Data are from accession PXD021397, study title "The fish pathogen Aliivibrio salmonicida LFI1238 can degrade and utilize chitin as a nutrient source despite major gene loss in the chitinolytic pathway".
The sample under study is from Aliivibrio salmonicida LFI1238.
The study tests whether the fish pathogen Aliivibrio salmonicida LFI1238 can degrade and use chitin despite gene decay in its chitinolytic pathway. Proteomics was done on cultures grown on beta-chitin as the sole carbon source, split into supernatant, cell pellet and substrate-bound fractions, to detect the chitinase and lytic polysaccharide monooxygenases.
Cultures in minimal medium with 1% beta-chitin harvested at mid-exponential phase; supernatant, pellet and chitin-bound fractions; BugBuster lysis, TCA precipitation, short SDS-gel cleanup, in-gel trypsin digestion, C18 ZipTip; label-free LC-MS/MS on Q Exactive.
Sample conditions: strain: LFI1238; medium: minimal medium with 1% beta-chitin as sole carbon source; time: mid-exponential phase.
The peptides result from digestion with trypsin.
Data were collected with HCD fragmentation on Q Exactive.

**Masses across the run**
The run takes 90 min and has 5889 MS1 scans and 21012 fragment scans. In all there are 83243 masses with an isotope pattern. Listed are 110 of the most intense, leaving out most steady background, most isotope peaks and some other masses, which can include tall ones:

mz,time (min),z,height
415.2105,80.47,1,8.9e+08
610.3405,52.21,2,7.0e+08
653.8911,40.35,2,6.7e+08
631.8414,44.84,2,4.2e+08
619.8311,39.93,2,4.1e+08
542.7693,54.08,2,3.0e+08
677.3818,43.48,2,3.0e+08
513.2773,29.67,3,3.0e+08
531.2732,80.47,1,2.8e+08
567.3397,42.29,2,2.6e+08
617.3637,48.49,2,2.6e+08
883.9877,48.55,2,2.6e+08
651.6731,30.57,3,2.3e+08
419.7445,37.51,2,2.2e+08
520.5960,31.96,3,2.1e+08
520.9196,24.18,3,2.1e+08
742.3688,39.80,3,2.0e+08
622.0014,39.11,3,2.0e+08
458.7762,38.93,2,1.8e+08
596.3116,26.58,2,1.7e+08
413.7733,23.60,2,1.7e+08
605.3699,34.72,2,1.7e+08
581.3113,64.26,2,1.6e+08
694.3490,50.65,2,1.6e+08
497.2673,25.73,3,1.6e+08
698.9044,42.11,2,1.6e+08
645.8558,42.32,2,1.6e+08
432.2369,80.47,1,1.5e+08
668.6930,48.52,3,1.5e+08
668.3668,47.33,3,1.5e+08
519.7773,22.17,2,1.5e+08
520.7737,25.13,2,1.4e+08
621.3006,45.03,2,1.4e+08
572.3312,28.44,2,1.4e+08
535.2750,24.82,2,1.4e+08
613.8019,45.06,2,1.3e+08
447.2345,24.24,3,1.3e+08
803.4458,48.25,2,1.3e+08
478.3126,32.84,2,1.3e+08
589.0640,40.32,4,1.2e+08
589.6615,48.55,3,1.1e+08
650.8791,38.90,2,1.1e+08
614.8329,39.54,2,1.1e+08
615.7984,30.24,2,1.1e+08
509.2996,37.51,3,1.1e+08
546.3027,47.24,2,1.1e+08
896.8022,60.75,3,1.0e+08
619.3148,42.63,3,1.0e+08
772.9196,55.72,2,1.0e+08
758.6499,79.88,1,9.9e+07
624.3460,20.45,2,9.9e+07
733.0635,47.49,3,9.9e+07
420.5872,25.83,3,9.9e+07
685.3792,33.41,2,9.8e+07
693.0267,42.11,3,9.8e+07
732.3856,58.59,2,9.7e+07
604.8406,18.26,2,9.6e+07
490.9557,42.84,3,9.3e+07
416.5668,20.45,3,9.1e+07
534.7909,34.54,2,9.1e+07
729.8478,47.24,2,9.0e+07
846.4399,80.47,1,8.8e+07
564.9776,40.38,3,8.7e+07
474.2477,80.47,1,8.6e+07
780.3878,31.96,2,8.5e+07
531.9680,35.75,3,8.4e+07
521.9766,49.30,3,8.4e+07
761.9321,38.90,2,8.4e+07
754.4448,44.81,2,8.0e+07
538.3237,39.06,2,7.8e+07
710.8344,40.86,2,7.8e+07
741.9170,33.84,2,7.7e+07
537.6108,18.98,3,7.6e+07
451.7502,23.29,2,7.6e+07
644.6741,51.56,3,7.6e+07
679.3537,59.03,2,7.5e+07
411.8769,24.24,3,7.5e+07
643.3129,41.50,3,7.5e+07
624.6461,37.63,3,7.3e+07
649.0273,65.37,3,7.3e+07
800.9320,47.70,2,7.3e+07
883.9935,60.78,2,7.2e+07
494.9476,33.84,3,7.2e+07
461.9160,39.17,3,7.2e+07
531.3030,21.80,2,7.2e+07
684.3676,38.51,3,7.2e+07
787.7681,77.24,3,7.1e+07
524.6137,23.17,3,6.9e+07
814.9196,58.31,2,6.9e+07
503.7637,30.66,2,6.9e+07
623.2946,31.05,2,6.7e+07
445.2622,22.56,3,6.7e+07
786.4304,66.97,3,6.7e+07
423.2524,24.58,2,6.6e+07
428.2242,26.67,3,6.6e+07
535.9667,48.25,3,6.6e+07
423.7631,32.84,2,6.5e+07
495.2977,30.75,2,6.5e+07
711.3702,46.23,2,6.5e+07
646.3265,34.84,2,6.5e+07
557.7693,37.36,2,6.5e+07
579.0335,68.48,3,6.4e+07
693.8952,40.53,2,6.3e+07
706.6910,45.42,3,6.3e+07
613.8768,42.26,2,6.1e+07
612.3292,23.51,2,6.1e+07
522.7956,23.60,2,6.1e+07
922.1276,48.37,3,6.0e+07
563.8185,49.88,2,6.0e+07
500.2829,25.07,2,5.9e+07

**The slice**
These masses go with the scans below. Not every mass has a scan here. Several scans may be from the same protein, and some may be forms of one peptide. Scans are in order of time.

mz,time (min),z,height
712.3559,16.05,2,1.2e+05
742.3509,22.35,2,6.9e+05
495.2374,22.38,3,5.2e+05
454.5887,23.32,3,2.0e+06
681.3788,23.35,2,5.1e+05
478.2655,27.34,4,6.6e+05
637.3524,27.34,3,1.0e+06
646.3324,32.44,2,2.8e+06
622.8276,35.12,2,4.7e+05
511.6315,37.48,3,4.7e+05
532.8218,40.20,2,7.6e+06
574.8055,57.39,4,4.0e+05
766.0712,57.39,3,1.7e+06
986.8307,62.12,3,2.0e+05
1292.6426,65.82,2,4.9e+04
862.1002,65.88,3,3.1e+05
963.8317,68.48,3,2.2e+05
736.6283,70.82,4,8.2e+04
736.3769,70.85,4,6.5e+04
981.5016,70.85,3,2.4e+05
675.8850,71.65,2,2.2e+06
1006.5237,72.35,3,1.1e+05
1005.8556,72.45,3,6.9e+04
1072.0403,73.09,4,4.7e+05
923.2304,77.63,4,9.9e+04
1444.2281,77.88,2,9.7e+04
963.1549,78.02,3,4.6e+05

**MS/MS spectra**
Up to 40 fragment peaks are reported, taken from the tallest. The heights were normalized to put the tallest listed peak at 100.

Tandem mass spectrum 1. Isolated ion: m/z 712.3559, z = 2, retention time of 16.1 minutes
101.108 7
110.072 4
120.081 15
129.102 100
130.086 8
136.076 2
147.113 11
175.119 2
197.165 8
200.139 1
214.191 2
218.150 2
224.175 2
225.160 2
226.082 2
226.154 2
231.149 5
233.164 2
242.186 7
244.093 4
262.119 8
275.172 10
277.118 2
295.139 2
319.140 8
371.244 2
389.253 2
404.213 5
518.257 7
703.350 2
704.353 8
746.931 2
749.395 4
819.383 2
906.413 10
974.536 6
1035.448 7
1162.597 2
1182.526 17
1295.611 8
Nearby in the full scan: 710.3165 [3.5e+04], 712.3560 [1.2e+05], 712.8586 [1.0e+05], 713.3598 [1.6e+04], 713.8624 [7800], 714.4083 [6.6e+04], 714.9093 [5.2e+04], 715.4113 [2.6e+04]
Assigned peaks: [(147.113, "y_1 +K"), (218.150, "y_2 +A"), (275.172, "y_3 +G"), (404.213, "y_4 +E"), (518.257, "y_5 +N"), (704.353, "y_7 +SV"), (819.383, "y_8 +D"), (906.413, "y_9 +S"), (1182.526, "y_11 +FE"), (1295.611, "y_12 +L"), (242.186, "b_2 +KL"), (389.253, "b_3 +F"), (129.102, "y_1-H2O"), (130.086, "y_1-NH3"), (200.139, "y_2-H2O"), (224.175, "b_2-H2O"), (225.160, "b_2-NH3"), (371.244, "b_3-H2O"), (101.108, "a_1"), (214.191, "a_2"), (703.350, "precursor-H2O++"), (226.082, "NE-H2O internal"), (244.093, "NE internal"), (277.118, "FE internal"), (120.081, "imm. F")]
Putative IDs:
  KLFESDSVNEGAK - firm
From: Short chain dehydrogenase (VSAL_p840_70, B6ET41)

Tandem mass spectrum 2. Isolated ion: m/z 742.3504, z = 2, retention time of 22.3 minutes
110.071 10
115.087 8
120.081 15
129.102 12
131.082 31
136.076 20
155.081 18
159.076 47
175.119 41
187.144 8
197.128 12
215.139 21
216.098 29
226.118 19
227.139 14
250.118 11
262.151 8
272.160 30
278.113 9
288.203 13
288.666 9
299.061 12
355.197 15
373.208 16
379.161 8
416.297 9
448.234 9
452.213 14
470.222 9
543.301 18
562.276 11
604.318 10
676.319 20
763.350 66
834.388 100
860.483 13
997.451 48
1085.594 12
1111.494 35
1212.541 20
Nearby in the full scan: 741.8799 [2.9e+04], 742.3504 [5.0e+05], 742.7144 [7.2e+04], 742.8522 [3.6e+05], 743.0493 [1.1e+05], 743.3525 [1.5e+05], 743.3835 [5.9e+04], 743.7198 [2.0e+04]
Assigned peaks: [(175.119, "y_1 +R"), (288.203, "y_2 +L"), (448.234, "y_3 +C(cam)"), (562.276, "y_4 +N"), (676.319, "y_5 +N"), (763.350, "y_6 +S"), (834.388, "y_7 +A"), (997.451, "y_8 +Y"), (1111.494, "y_9 +N"), (1212.541, "y_10 +T"), (159.076, "b_2 +SA"), (272.160, "b_3 +L"), (373.208, "b_4 +T"), (355.197, "b_4-H2O"), (470.222, "b_5-NH3"), (131.082, "a_2"), (187.144, "LT-CO internal"), (197.128, "LT-H2O internal"), (215.139, "LT internal"), (216.098, "TN internal"), (250.118, "NY-CO internal"), (278.113, "NY internal"), (379.161, "TNY internal"), (136.076, "imm. Y")]
Putative IDs:
  SALTNYASNNC(cam)LR - firm
From: Short chain dehydrogenase (VSAL_p840_70, B6ET41)

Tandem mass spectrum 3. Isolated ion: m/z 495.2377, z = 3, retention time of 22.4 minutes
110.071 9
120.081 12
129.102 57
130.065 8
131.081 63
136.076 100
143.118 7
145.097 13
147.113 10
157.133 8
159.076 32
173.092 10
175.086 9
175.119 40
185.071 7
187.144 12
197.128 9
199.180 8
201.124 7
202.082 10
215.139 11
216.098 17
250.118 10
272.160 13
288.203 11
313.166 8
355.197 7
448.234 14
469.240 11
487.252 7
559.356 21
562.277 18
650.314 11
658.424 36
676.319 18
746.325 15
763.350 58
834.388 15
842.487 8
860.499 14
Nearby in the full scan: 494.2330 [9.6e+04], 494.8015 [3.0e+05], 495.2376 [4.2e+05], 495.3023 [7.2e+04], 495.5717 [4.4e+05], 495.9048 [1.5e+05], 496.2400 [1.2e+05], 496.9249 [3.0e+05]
Same neutral mass as scan 2, at another charge and at about the same time. Recurring here: that scan's b_3, y_1, y_2, y_3, y_4, y_5, y_6 and y_7.
Assigned peaks: [(175.119, "y_1 +R"), (288.203, "y_2 +L"), (448.234, "y_3 +C(cam)"), (562.277, "y_4 +N"), (676.319, "y_5 +N"), (763.350, "y_6 +S"), (834.388, "y_7 +A"), (159.076, "b_2 +SA"), (272.160, "b_3 +L"), (487.252, "b_5 +TN"), (650.314, "b_6 +Y"), (746.325, "y_6-NH3"), (355.197, "b_4-H2O"), (469.240, "b_5-H2O"), (131.081, "a_2"), (187.144, "LT-CO internal"), (197.128, "LT-H2O internal"), (202.082, "SN internal"), (215.139, "LT internal"), (216.098, "TN internal"), (136.076, "imm. Y")]
Putative IDs:
  SALTNYASNNC(cam)LR - firm
From: Short chain dehydrogenase (VSAL_p840_70, B6ET41)

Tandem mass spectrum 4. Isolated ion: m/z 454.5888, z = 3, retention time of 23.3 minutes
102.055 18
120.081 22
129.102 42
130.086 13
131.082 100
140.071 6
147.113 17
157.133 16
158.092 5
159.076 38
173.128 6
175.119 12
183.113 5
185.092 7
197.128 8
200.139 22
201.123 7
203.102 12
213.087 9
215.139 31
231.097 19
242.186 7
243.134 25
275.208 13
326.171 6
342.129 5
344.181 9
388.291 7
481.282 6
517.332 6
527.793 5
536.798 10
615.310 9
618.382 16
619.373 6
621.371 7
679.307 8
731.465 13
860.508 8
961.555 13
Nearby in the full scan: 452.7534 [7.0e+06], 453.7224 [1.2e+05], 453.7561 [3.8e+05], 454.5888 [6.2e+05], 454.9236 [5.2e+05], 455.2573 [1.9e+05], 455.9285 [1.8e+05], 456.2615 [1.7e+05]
Assigned peaks: [(147.113, "y_1 +K"), (275.208, "y_2 +K"), (388.291, "y_3 +I"), (517.332, "y_4 +E"), (618.382, "y_5 +T"), (731.465, "y_6 +L"), (860.508, "y_7 +E"), (961.555, "y_8 +T"), (481.282, "y_8++"), (159.076, "b_2 +SA"), (129.102, "y_1-H2O"), (130.086, "y_1-NH3"), (536.798, "y_9-H2O++"), (131.082, "a_2"), (197.128, "LT-H2O internal"), (203.102, "ET-CO internal"), (213.087, "ET-H2O internal"), (215.139, "LT internal"), (231.097, "ET internal"), (242.186, "IK internal"), (243.134, "IE internal"), (326.171, "IET-H2O internal"), (344.181, "IET internal"), (102.055, "imm. E")]
Putative IDs:
  SAIETELTEIKK - firm
From: tRNA-modifying protein YgfZ (VSAL_I2535, B6EKN9)

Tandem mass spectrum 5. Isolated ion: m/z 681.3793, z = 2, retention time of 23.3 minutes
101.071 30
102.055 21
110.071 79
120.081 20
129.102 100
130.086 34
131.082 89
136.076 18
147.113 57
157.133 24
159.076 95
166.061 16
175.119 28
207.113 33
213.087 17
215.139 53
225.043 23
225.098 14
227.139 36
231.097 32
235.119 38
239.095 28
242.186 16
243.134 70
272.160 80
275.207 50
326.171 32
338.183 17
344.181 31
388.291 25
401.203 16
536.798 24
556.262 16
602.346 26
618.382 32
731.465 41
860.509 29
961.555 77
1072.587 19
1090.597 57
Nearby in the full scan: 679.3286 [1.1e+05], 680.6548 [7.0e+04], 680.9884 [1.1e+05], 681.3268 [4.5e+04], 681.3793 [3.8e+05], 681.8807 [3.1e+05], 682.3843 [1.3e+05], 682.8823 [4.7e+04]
Same neutral mass as scan 4, in a different charge state and at about the same time. The peaks in common include that scan's b_2, y_1, y_2, y_3, y_5, y_6, y_7 and y_8.
Assigned peaks: [(147.113, "y_1 +K"), (275.207, "y_2 +K"), (388.291, "y_3 +I"), (618.382, "y_5 +TE"), (731.465, "y_6 +L"), (860.509, "y_7 +E"), (961.555, "y_8 +T"), (1090.597, "y_9 +E"), (602.346, "y_10++ +I"), (159.076, "b_2 +SA"), (272.160, "b_3 +I"), (401.203, "b_4 +E"), (129.102, "y_1-H2O"), (130.086, "y_1-NH3"), (1072.587, "y_9-H2O"), (536.798, "y_9-H2O++"), (131.082, "a_2"), (213.087, "ET-H2O internal"), (215.139, "LT internal"), (231.097, "ET internal"), (242.186, "IK internal"), (243.134, "IE internal"), (326.171, "IET-H2O internal"), (344.181, "IET internal"), (102.055, "imm. E")]
Putative IDs:
  SAIETELTEIKK - firm
From: tRNA-modifying protein YgfZ (VSAL_I2535, B6EKN9)

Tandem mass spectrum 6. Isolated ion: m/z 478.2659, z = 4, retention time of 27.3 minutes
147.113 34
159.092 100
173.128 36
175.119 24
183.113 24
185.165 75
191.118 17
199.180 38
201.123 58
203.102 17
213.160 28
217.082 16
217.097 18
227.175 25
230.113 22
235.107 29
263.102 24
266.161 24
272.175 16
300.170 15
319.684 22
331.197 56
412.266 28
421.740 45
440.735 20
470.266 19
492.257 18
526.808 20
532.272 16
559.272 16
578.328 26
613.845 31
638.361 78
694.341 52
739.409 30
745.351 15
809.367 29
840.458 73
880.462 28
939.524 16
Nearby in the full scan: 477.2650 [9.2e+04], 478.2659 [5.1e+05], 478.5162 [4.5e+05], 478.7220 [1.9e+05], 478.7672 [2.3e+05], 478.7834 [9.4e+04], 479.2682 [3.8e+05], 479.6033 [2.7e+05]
Assigned peaks: [(147.113, "y_1 +K"), (412.266, "y_3 +HK"), (638.361, "y_5 +PE"), (319.684, "y_5++"), (739.409, "y_6 +T"), (840.458, "y_7 +T"), (939.524, "y_8 +V"), (470.266, "y_8++"), (526.808, "y_9++ +L"), (201.123, "b_2 +IS"), (559.272, "b_5 +ETQ"), (745.351, "b_6 +W"), (183.113, "b_2-H2O"), (173.128, "a_2"), (185.165, "LV-CO internal"), (199.180, "LL-CO internal"), (203.102, "TT internal"), (213.160, "LV internal"), (217.082, "SE internal"), (227.175, "LL internal"), (230.113, "TQ internal"), (266.161, "HK internal"), (272.175, "WL-CO internal"), (300.170, "WL internal"), (492.257, "PEHK internal"), (159.092, "imm. W")]
Putative IDs:
  ISETQWLLVTTPEHKK - firm
From: tRNA-modifying protein YgfZ (VSAL_I2535, B6EKN9)

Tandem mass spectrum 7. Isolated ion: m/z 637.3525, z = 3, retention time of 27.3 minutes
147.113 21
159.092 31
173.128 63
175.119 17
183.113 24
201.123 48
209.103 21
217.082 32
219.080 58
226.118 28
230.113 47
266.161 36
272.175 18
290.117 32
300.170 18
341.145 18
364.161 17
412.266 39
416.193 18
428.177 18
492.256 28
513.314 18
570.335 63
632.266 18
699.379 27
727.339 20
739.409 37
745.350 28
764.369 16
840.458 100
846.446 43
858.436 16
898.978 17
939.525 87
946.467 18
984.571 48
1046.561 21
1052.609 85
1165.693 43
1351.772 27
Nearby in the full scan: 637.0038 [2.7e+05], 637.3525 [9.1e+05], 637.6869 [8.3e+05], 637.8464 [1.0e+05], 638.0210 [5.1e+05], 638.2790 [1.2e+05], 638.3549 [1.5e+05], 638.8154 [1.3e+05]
Same neutral mass as scan 6, in a different charge state and at about the same time. Recurring here: that scan's b_2, b_6, y_1, y_3, y_6, y_7 and y_8.
Assigned peaks: [(147.113, "y_1 +K"), (412.266, "y_3 +HK"), (739.409, "y_6 +TPE"), (840.458, "y_7 +T"), (939.525, "y_8 +V"), (1052.609, "y_9 +L"), (1165.693, "y_10 +L"), (1351.772, "y_11 +W"), (898.978, "y_15++"), (201.123, "b_2 +IS"), (745.350, "b_6"), (858.436, "b_7 +L"), (183.113, "b_2-H2O"), (727.339, "b_6-H2O"), (173.128, "a_2"), (217.082, "SE internal"), (230.113, "TQ internal"), (266.161, "HK internal"), (272.175, "WL-CO internal"), (300.170, "WL internal"), (364.161, "PEH internal"), (416.193, "TQW internal"), (492.256, "PEHK internal"), (159.092, "imm. W")]
Putative IDs:
  ISETQWLLVTTPEHKK - firm
From: tRNA-modifying protein YgfZ (VSAL_I2535, B6EKN9)

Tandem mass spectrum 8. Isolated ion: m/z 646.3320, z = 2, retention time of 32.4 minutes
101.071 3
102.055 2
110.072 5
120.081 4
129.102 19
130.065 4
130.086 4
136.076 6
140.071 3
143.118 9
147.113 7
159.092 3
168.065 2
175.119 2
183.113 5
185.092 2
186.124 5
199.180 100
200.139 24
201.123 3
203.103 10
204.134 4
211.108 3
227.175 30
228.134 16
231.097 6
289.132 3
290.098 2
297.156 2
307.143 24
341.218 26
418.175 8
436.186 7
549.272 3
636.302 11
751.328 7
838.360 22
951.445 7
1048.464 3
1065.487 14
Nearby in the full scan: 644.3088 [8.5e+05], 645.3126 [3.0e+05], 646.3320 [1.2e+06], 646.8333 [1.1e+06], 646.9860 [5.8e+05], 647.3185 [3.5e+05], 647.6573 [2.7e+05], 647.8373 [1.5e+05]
Assigned peaks: [(147.113, "y_1 +K"), (307.143, "y_2 +C(cam)"), (436.186, "y_3 +E"), (549.272, "y_4 +L"), (636.302, "y_5 +S"), (751.328, "y_6 +D"), (838.360, "y_7 +S"), (951.445, "y_8 +L"), (1065.487, "y_9 +N"), (227.175, "b_2 +LI"), (341.218, "b_3 +N"), (129.102, "y_1-H2O"), (130.086, "y_1-NH3"), (289.132, "y_2-H2O"), (418.175, "y_3-H2O"), (1048.464, "y_9-NH3"), (199.180, "a_2"), (183.113, "LS-H2O internal"), (200.139, "IN-CO internal"), (201.123, "LS internal"), (228.134, "IN internal"), (290.098, "SDS internal"), (102.055, "imm. E")]
Putative IDs:
  LINLSDSLEC(cam)K - firm
From: Short chain dehydrogenase (VSAL_p840_70, B6ET41)

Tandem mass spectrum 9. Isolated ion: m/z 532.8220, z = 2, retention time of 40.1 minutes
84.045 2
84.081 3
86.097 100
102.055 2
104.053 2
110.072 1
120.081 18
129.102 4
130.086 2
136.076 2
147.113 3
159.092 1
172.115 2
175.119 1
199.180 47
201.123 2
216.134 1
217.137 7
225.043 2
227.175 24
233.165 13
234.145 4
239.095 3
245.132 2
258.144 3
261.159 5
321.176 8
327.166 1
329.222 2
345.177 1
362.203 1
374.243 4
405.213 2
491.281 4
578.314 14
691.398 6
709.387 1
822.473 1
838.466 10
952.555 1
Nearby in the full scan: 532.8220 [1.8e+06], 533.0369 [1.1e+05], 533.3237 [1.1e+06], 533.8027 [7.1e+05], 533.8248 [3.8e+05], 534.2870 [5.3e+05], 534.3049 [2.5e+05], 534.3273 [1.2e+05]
Assigned peaks: [(147.113, "y_1 +K"), (234.145, "y_2 +S"), (321.176, "y_3 +S"), (491.281, "y_5 +GL"), (578.314, "y_6 +S"), (691.398, "y_7 +I"), (838.466, "y_8 +F"), (227.175, "b_2 +IL"), (374.243, "b_3 +F"), (129.102, "y_1-H2O"), (130.086, "y_1-NH3"), (216.134, "y_2-H2O"), (199.180, "a_2"), (201.123, "IS internal"), (233.165, "LF-CO internal"), (258.144, "ISG internal"), (261.159, "LF internal"), (345.177, "SGLS internal"), (405.213, "FISG internal"), (84.081, "imm. K-NH3"), (86.097, "imm. L/I"), (120.081, "imm. F")]
Putative IDs:
  ILFISGLSSK - firm
From: Short chain dehydrogenase (VSAL_p840_70, B6ET41)

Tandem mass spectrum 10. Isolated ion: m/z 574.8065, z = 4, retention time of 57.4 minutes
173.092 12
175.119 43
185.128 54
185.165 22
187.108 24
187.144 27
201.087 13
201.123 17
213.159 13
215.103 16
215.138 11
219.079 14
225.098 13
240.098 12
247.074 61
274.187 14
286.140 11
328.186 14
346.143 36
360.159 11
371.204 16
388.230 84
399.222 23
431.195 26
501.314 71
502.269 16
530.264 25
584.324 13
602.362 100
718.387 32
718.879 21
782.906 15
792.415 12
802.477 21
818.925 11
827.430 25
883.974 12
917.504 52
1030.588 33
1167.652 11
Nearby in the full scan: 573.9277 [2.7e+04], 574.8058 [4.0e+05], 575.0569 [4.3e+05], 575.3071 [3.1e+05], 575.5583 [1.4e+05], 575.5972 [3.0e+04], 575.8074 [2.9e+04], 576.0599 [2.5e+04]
Assigned peaks: [(175.119, "y_1 +R"), (274.187, "y_2 +V"), (388.230, "y_3 +N"), (501.314, "y_4 +I"), (602.362, "y_5 +T"), (802.477, "y_7 +SL"), (917.504, "y_8 +D"), (1030.588, "y_9 +I"), (1167.652, "y_10 +H"), (584.324, "y_10++"), (827.430, "y_15++"), (883.974, "y_16++ +L"), (185.128, "b_2 +AL"), (431.195, "b_4 +MD"), (530.264, "b_5 +V"), (371.204, "y_3-NH3"), (718.387, "y_13-H2O++"), (718.879, "y_13-NH3++"), (782.906, "y_14-H2O++"), (502.269, "a_5"), (173.092, "AE-CO internal"), (185.165, "VL-CO internal"), (187.108, "DV-CO internal"), (187.144, "LT-CO internal"), (201.087, "AE internal"), (201.123, "SL internal"), (213.159, "VL internal"), (215.103, "DV internal"), (215.138, "LT internal"), (219.079, "MD-CO internal"), (225.098, "SH internal"), (247.074, "MD internal"), (328.186, "DVL internal"), (346.143, "MDV internal"), (360.159, "LMD internal"), (399.222, "DVLA internal")]
Putative IDs:
  ALMDVLAEQASHIDSLTINVR - firm
From: 5-carboxymethyl-2-hydroxymuconate isomerase (hpcD, B6EPL5)

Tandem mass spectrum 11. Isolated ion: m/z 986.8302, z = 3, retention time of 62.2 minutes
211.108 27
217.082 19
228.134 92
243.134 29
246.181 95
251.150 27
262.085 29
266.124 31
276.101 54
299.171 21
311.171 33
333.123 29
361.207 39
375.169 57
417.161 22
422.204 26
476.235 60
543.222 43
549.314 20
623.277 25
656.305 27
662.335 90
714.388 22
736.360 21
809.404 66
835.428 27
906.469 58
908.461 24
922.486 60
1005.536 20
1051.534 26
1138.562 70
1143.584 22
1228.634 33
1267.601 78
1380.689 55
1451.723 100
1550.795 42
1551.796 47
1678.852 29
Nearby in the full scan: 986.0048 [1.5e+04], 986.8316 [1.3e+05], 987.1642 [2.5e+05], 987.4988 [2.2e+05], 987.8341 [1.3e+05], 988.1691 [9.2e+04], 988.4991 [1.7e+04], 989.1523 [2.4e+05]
Assigned peaks: [(246.181, "y_2 +VK"), (361.207, "y_3 +D"), (476.235, "y_4 +D"), (662.335, "y_6 +SV"), (809.404, "y_7 +F"), (922.486, "y_8 +L"), (1051.534, "y_9 +E"), (1138.562, "y_10 +S"), (1267.601, "y_11 +E"), (1380.689, "y_12 +I"), (1451.723, "y_13 +A"), (1550.795, "y_14 +V"), (1678.852, "y_15 +Q"), (908.461, "y_16++ +H"), (1228.634, "y_22++"), (228.134, "b_2 +LN"), (375.169, "b_3 +M(ox)"), (211.108, "b_2-NH3"), (311.171, "b_3-CH4SO"), (543.222, "b_5-NH3"), (656.305, "b_6-NH3"), (217.082, "ES internal"), (243.134, "LE internal"), (251.150, "LH internal"), (262.085, "NM(ox) internal"), (266.124, "HQ internal"), (276.101, "M(ox)Q internal"), (299.171, "QGL internal"), (333.123, "M(ox)QG internal"), (417.161, "SVDD internal"), (1551.796, "y_14 iso1")]
Putative IDs:
  LNM(ox)QGLLEDLHQVAIESELFSVDDVK - firm
From: 5-carboxymethyl-2-hydroxymuconate isomerase (hpcD, B6EPL5)

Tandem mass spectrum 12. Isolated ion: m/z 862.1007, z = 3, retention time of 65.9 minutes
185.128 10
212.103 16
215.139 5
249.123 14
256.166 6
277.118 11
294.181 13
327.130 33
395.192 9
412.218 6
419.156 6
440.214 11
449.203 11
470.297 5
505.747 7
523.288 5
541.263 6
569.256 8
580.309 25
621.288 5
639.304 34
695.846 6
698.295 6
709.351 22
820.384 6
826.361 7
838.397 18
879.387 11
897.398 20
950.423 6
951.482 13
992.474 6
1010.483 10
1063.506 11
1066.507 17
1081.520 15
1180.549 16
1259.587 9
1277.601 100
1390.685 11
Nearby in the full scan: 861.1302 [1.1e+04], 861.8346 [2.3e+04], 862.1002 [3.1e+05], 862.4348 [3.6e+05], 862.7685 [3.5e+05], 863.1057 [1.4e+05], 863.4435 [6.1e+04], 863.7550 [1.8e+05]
Assigned peaks: [(294.181, "y_2 +FK"), (523.288, "y_4 +TQ"), (580.309, "y_5 +G"), (709.351, "y_6 +E"), (838.397, "y_7 +E"), (951.482, "y_8 +L"), (1066.507, "y_9 +D"), (1180.549, "y_10 +N"), (1277.601, "y_11 +P"), (639.304, "y_11++"), (1390.685, "y_12 +L"), (695.846, "y_12++"), (277.118, "b_2 +FE"), (826.361, "b_7"), (897.398, "b_8 +A"), (1010.483, "b_9 +L"), (1081.520, "b_10 +A"), (820.384, "y_7-H2O"), (1259.587, "y_11-H2O"), (879.387, "b_8-H2O"), (992.474, "b_9-H2O"), (1063.506, "b_10-H2O"), (249.123, "a_2"), (185.128, "LA internal"), (212.103, "PN internal"), (215.139, "TL internal"), (256.166, "ALA internal"), (327.130, "PND internal"), (440.214, "LPND internal"), (569.256, "PNDLE internal"), (698.295, "PNDLEE internal")]
Putative IDs:
  FEDGYTLALAILPNDLEEGTQFK - firm
From: tRNA-modifying protein YgfZ (VSAL_I2535, B6EKN9)

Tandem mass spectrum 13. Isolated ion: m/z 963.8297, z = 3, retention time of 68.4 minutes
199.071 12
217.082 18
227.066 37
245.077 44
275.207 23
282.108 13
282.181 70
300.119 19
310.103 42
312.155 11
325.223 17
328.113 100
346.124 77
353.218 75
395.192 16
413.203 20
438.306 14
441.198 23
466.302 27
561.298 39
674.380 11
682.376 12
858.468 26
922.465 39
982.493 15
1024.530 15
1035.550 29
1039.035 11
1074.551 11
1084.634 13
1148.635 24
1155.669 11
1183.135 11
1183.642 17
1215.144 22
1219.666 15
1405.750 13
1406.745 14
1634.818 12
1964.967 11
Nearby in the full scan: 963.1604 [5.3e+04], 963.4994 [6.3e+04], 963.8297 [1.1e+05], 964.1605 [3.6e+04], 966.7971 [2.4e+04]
Assigned peaks: [(275.207, "y_2 +KK"), (561.298, "y_5 +GND"), (674.380, "y_6 +I"), (922.465, "y_8 +TM(ox)"), (1035.550, "y_9 +I"), (1148.635, "y_10 +L"), (1219.666, "y_11 +A"), (1405.750, "y_12 +W"), (1634.818, "y_14 +ND"), (982.493, "y_17++ +SEL"), (1039.035, "y_18++ +I"), (1074.551, "y_19++ +A"), (1215.144, "y_22++ +PAL"), (245.077, "b_2 +ED"), (346.124, "b_3 +T"), (858.468, "y_8-CH4SO"), (1084.634, "y_10-CH4SO"), (1155.669, "y_11-CH4SO"), (1183.135, "y_22-CH4SO++"), (227.066, "b_2-H2O"), (328.113, "b_3-H2O"), (441.198, "b_4-H2O"), (217.082, "a_2"), (282.181, "LPA internal"), (353.218, "PALA internal"), (466.302, "PALAI internal"), (1183.642, "y_22-CH4SO++ iso1"), (1406.745, "y_12 iso1")]
Putative IDs:
  EDTLPALAISELNDWALITM(ox)IGNDKK as its M+2 isotope - firm
From: tRNA-modifying protein YgfZ (VSAL_I2535, B6EKN9)

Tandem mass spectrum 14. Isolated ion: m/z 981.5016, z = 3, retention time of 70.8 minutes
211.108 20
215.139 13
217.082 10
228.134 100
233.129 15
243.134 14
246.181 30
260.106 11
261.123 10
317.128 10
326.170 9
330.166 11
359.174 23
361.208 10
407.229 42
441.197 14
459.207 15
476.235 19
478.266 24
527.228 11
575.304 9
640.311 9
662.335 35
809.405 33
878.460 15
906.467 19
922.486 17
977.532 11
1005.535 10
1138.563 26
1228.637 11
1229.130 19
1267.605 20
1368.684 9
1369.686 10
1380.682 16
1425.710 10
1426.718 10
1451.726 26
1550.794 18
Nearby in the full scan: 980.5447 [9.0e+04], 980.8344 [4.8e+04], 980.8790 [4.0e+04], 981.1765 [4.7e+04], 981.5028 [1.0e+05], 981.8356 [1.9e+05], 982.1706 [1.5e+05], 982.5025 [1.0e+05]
Relative to scan 11, the neutral mass is about 15.99 Da lighter. Recurring here: that scan's y_7, y_8, y_10, y_11, y_12, y_13, y_14 and y_22++. Moved by the same mass: that scan's b_3 to 359.174.
Assigned peaks: [(246.181, "y_2 +VK"), (361.208, "y_3 +D"), (476.235, "y_4 +D"), (575.304, "y_5 +V"), (662.335, "y_6 +S"), (809.405, "y_7 +F"), (922.486, "y_8 +L"), (1138.563, "y_10 +SE"), (1267.605, "y_11 +E"), (1380.682, "y_12 +I"), (1451.726, "y_13 +A"), (1550.794, "y_14 +V"), (1228.637, "y_22++"), (228.134, "b_2 +LN"), (359.174, "b_3 +M"), (459.207, "y_4-NH3"), (211.108, "b_2-NH3"), (527.228, "b_5-NH3"), (640.311, "b_6-NH3"), (215.139, "LE-CO internal"), (217.082, "ES internal"), (243.134, "LE internal"), (260.106, "MQ internal"), (317.128, "MQG internal"), (330.166, "IES internal"), (1229.130, "y_22++ iso1")]
Putative IDs:
  LNMQGLLEDLHQVAIESELFSVDDVK - firm
From: 5-carboxymethyl-2-hydroxymuconate isomerase (hpcD, B6EPL5)

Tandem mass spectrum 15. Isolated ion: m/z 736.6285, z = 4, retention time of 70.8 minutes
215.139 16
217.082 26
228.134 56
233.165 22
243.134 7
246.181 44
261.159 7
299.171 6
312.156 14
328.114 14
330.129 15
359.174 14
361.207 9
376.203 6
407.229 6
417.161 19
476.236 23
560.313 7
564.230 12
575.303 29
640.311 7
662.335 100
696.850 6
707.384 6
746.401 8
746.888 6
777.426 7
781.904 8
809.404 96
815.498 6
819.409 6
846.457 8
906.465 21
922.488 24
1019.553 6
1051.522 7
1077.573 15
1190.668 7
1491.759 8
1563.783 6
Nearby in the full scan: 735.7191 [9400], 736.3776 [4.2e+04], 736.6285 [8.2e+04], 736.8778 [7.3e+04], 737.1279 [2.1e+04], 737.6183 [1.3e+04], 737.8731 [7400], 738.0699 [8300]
Assigned peaks: [(246.181, "y_2 +VK"), (361.207, "y_3 +D"), (476.236, "y_4 +D"), (575.303, "y_5 +V"), (662.335, "y_6 +S"), (809.404, "y_7 +F"), (922.488, "y_8 +L"), (1051.522, "y_9 +E"), (228.134, "b_2 +LN"), (359.174, "b_3 +M"), (696.850, "b_12++"), (1491.759, "b_13 +V"), (781.904, "b_14++ +A"), (640.311, "b_6-NH3"), (215.139, "LE-CO internal"), (217.082, "ES internal"), (233.165, "LF-CO internal"), (243.134, "LE internal"), (261.159, "LF internal"), (299.171, "QGL internal"), (330.129, "VDD internal"), (417.161, "SVDD internal")]
Putative IDs:
  LNMQGLLEDLHQVAIESELFSVDDVK as its M+1 isotope - firm
From: 5-carboxymethyl-2-hydroxymuconate isomerase (hpcD, B6EPL5)

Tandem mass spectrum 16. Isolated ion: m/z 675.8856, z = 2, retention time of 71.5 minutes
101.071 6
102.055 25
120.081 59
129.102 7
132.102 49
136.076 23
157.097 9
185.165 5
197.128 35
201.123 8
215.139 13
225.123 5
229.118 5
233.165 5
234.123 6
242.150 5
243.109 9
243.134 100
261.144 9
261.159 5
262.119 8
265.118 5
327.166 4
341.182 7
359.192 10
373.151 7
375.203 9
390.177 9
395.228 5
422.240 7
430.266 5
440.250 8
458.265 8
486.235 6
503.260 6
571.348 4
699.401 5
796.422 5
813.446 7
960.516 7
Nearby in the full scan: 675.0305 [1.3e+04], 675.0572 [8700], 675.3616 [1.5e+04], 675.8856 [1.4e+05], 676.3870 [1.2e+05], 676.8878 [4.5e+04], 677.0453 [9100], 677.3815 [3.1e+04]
Assigned peaks: nothing assigned
Putative IDs: no confident match

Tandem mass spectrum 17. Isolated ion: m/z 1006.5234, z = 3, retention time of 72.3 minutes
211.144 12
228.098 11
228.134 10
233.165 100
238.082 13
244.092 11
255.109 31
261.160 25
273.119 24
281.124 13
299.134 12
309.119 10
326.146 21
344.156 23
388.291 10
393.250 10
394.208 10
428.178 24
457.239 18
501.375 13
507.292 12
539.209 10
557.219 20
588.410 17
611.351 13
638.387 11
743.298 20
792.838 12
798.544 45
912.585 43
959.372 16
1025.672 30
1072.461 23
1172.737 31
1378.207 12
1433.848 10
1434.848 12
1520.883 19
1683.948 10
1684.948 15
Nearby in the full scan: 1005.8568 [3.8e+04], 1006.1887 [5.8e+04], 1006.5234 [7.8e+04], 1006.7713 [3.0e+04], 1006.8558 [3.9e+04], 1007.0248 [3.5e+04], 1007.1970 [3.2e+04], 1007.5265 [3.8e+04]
Assigned peaks: [(388.291, "y_3 +LKK"), (501.375, "y_4 +L"), (588.410, "y_5 +S"), (798.544, "y_7 +PL"), (912.585, "y_8 +N"), (1025.672, "y_9 +I"), (1172.737, "y_10 +F"), (1433.848, "y_12 +NF"), (1520.883, "y_13 +S"), (1683.948, "y_14 +Y"), (1378.207, "y_23++"), (261.160, "b_2 +IF"), (233.165, "a_2"), (211.144, "PL internal"), (228.134, "IN internal"), (244.092, "NE internal"), (281.124, "PSN-H2O internal"), (299.134, "PSN internal"), (428.178, "PSNE internal"), (557.219, "PSNEE internal"), (743.298, "PSNEEW internal"), (1434.848, "y_12 iso1"), (1684.948, "y_14 iso1")]
Putative IDs:
  IFPSNEEWSELYSNFFINPLSLLKK as its M+2 isotope - good
From: Short chain dehydrogenase (VSAL_p840_70, B6ET41)

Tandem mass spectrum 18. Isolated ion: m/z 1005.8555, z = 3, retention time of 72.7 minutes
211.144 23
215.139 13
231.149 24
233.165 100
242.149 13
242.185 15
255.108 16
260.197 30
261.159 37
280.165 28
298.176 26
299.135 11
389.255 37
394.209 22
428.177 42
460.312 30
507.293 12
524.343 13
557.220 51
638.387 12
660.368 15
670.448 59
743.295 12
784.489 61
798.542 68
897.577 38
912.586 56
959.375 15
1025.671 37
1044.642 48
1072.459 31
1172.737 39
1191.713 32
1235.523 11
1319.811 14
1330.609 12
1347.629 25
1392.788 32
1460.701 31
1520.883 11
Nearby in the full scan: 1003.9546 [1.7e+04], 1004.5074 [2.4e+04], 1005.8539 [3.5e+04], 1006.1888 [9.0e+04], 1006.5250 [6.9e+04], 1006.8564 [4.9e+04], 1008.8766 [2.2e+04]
Assigned peaks: [(798.542, "y_7"), (912.586, "y_8 +N"), (1025.671, "y_9 +I"), (1172.737, "y_10 +F"), (1319.811, "y_11 +F"), (1520.883, "y_13 +SN"), (261.159, "b_2 +IF"), (233.165, "a_2"), (280.165, "PLS-H2O internal"), (298.176, "PLS internal"), (299.135, "PSN internal"), (428.177, "PSNE internal"), (524.343, "PLSLL internal"), (557.220, "PSNEE internal"), (743.295, "PSNEEW internal")]
Putative IDs:
  IFPSNEEWSELYSNFFINPLSLLKK - good
From: Short chain dehydrogenase (VSAL_p840_70, B6ET41)

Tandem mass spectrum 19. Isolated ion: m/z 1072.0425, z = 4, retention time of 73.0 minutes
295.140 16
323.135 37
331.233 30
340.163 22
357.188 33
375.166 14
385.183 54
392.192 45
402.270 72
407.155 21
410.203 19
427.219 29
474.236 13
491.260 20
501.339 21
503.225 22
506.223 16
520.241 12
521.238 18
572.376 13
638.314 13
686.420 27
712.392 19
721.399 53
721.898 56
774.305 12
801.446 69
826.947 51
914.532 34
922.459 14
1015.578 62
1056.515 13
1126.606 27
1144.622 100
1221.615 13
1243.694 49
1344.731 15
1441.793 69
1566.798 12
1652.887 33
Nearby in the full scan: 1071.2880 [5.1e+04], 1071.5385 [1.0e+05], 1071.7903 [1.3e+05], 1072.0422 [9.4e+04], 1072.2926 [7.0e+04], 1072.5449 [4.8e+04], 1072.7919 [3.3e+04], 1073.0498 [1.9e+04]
Assigned peaks: nothing assigned
Putative IDs: no confident match

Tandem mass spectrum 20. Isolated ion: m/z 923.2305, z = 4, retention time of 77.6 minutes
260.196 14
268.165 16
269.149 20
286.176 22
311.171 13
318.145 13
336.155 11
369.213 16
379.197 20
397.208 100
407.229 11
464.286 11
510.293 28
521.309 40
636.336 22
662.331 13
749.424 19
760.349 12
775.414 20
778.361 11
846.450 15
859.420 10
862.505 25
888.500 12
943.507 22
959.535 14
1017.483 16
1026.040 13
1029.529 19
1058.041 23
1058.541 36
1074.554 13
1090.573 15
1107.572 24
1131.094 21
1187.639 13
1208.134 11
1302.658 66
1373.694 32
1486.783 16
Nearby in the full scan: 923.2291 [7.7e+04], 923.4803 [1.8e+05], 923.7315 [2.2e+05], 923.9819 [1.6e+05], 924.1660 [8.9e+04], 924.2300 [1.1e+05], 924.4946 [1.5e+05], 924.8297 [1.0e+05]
Assigned peaks: [(260.196, "y_2 +LK"), (464.286, "y_4 +GF"), (521.309, "y_5 +G"), (636.336, "y_6 +D"), (749.424, "y_7 +L"), (862.505, "y_8 +L"), (1029.529, "y_19++"), (1058.041, "y_20++ +G"), (1107.572, "y_21++ +V"), (336.155, "b_3 +YAT"), (778.361, "b_7"), (1026.040, "y_20-CH4SO++"), (318.145, "b_3-H2O"), (760.349, "b_7-H2O"), (859.420, "b_8-H2O"), (1017.483, "b_10-H2O"), (268.165, "VVS-H2O internal"), (286.176, "VVS internal"), (1058.541, "y_20++ iso1")]
Putative IDs:
  YATVDEVVSAIQSLVGPMVAHM(ox)TGQNILLDGGFLK - tentative
  YATVDEVVSAIQSLVGPM(ox)VAHMTGQNILLDGGFLK - speculative
From: Short chain dehydrogenase (VSAL_p840_70, B6ET41)

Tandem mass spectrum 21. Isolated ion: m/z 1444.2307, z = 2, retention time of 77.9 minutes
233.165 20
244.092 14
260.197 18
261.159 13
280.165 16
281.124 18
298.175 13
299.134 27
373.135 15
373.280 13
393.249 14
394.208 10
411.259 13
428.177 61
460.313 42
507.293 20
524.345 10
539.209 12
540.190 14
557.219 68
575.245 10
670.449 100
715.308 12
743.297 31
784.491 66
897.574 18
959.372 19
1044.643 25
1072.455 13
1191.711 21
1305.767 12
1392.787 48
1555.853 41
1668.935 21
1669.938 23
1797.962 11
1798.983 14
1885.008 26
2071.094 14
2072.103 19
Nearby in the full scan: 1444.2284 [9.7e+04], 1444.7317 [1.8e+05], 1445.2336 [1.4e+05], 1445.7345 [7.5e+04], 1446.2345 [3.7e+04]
Compared with scan 18, this peptide measures about 128.10 Da lighter. Recurring here: that scan's b_2. Moved by the same mass: scan 18's y_7 to 670.449 (y_6 here), y_8 to 784.491 (y_7 here), y_9 to 897.574 (y_8 here), y_10 to 1044.643 (y_9 here), y_11 to 1191.711 (y_10 here).
Assigned peaks: [(260.197, "y_2 +LK"), (373.280, "y_3 +L"), (460.313, "y_4 +S"), (670.449, "y_6 +PL"), (784.491, "y_7 +N"), (897.574, "y_8 +I"), (1044.643, "y_9 +F"), (1191.711, "y_10 +F"), (1392.787, "y_12 +SN"), (1555.853, "y_13 +Y"), (1668.935, "y_14 +L"), (1797.962, "y_15 +E"), (1885.008, "y_16 +S"), (2071.094, "y_17 +W"), (261.159, "b_2 +IF"), (233.165, "a_2"), (244.092, "NE internal"), (280.165, "PLS-H2O internal"), (281.124, "PSN-H2O internal"), (298.175, "PLS internal"), (299.134, "PSN internal"), (373.135, "NEE internal"), (411.259, "PLSL internal"), (428.177, "PSNE internal"), (524.345, "PLSLL internal"), (557.219, "PSNEE internal"), (743.297, "PSNEEW internal"), (1669.938, "y_14 iso1"), (2072.103, "y_17 iso1")]
Putative IDs:
  IFPSNEEWSELYSNFFINPLSLLK - firm
From: Short chain dehydrogenase (VSAL_p840_70, B6ET41)

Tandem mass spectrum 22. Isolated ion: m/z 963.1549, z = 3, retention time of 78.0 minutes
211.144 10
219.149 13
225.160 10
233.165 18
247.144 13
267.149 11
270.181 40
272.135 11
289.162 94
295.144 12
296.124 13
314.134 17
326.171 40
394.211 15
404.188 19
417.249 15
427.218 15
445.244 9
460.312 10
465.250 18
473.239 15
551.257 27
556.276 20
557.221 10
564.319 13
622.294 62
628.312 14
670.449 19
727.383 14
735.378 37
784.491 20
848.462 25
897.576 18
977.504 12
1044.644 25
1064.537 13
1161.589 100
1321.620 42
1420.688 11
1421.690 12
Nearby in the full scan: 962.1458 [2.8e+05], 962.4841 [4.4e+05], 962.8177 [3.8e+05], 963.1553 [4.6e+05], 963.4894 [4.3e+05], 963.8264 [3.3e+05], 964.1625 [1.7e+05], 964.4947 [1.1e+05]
The same neutral mass as scan 21, in a different charge state and at about the same time. Recurring here: scan 21's y_4, y_6, y_7, y_8 and y_9.
Assigned peaks: [(460.312, "y_4"), (670.449, "y_6 +PL"), (784.491, "y_7 +N"), (897.576, "y_8 +I"), (1044.644, "y_9 +F"), (445.244, "b_4"), (233.165, "a_2"), (417.249, "a_4")]
Putative IDs:
  IFPSNEEWSELYSNFFINPLSLLK - good
From: Short chain dehydrogenase (VSAL_p840_70, B6ET41)

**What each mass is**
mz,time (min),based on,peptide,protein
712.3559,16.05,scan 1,KLFESDSVNEGAK,Short chain dehydrogenase (B6ET41)
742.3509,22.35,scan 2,SALTNYASNNC(cam)LR,Short chain dehydrogenase (B6ET41)
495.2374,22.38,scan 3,SALTNYASNNC(cam)LR,Short chain dehydrogenase (B6ET41)
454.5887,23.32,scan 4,SAIETELTEIKK,VSAL_I2535
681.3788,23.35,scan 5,SAIETELTEIKK,VSAL_I2535
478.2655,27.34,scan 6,ISETQWLLVTTPEHKK,VSAL_I2535
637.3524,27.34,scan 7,ISETQWLLVTTPEHKK,VSAL_I2535
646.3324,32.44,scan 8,LINLSDSLEC(cam)K,Short chain dehydrogenase (B6ET41)
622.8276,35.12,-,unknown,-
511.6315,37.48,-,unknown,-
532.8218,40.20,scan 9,ILFISGLSSK,Short chain dehydrogenase (B6ET41)
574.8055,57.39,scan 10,ALMDVLAEQASHIDSLTINVR,hpcD
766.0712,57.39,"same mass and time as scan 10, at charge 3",ALMDVLAEQASHIDSLTINVR,hpcD
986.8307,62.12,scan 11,LNM(ox)QGLLEDLHQVAIESELFSVDDVK,hpcD
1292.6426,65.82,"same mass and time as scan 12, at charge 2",FEDGYTLALAILPNDLEEGTQFK,VSAL_I2535
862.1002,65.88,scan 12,FEDGYTLALAILPNDLEEGTQFK,VSAL_I2535
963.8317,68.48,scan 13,EDTLPALAISELNDWALITM(ox)IGNDKK as its M+2 isotope,VSAL_I2535
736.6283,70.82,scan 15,LNMQGLLEDLHQVAIESELFSVDDVK as its M+1 isotope,hpcD
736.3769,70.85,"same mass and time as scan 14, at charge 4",LNMQGLLEDLHQVAIESELFSVDDVK,hpcD
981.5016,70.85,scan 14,LNMQGLLEDLHQVAIESELFSVDDVK,hpcD
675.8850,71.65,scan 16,unknown,-
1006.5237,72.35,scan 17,IFPSNEEWSELYSNFFINPLSLLKK as its M+2 isotope,Short chain dehydrogenase (B6ET41)
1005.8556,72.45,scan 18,IFPSNEEWSELYSNFFINPLSLLKK,Short chain dehydrogenase (B6ET41)
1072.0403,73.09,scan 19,unknown,-
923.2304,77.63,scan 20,YATVDEVVSAIQSLVGPMVAHM(ox)TGQNILLDGGFLK (site uncertain),Short chain dehydrogenase (B6ET41)
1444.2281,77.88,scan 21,IFPSNEEWSELYSNFFINPLSLLK,Short chain dehydrogenase (B6ET41)
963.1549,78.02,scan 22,IFPSNEEWSELYSNFFINPLSLLK,Short chain dehydrogenase (B6ET41)

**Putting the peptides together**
- Scans 1, 2, 3, 8, 9, 17, 18, 20, 21 and 22: 7 peptides of Short chain dehydrogenase (VSAL_p840_70, B6ET41). These scans cover residues 36-46, 89-148 and 213-247 of its 249 residues.
- Scans 4, 5, 6, 7, 12 and 13: 4 peptides of tRNA-modifying protein YgfZ (VSAL_I2535, B6EKN9). These scans cover residues 14-39, 90-101, 150-165 and 278-300 of its 318 residues.
- Scans 10, 11, 14 and 15: 2 peptides of 5-carboxymethyl-2-hydroxymuconate isomerase (hpcD, B6EPL5). These scans cover residues 17-42 and 84-104 of its 116 residues.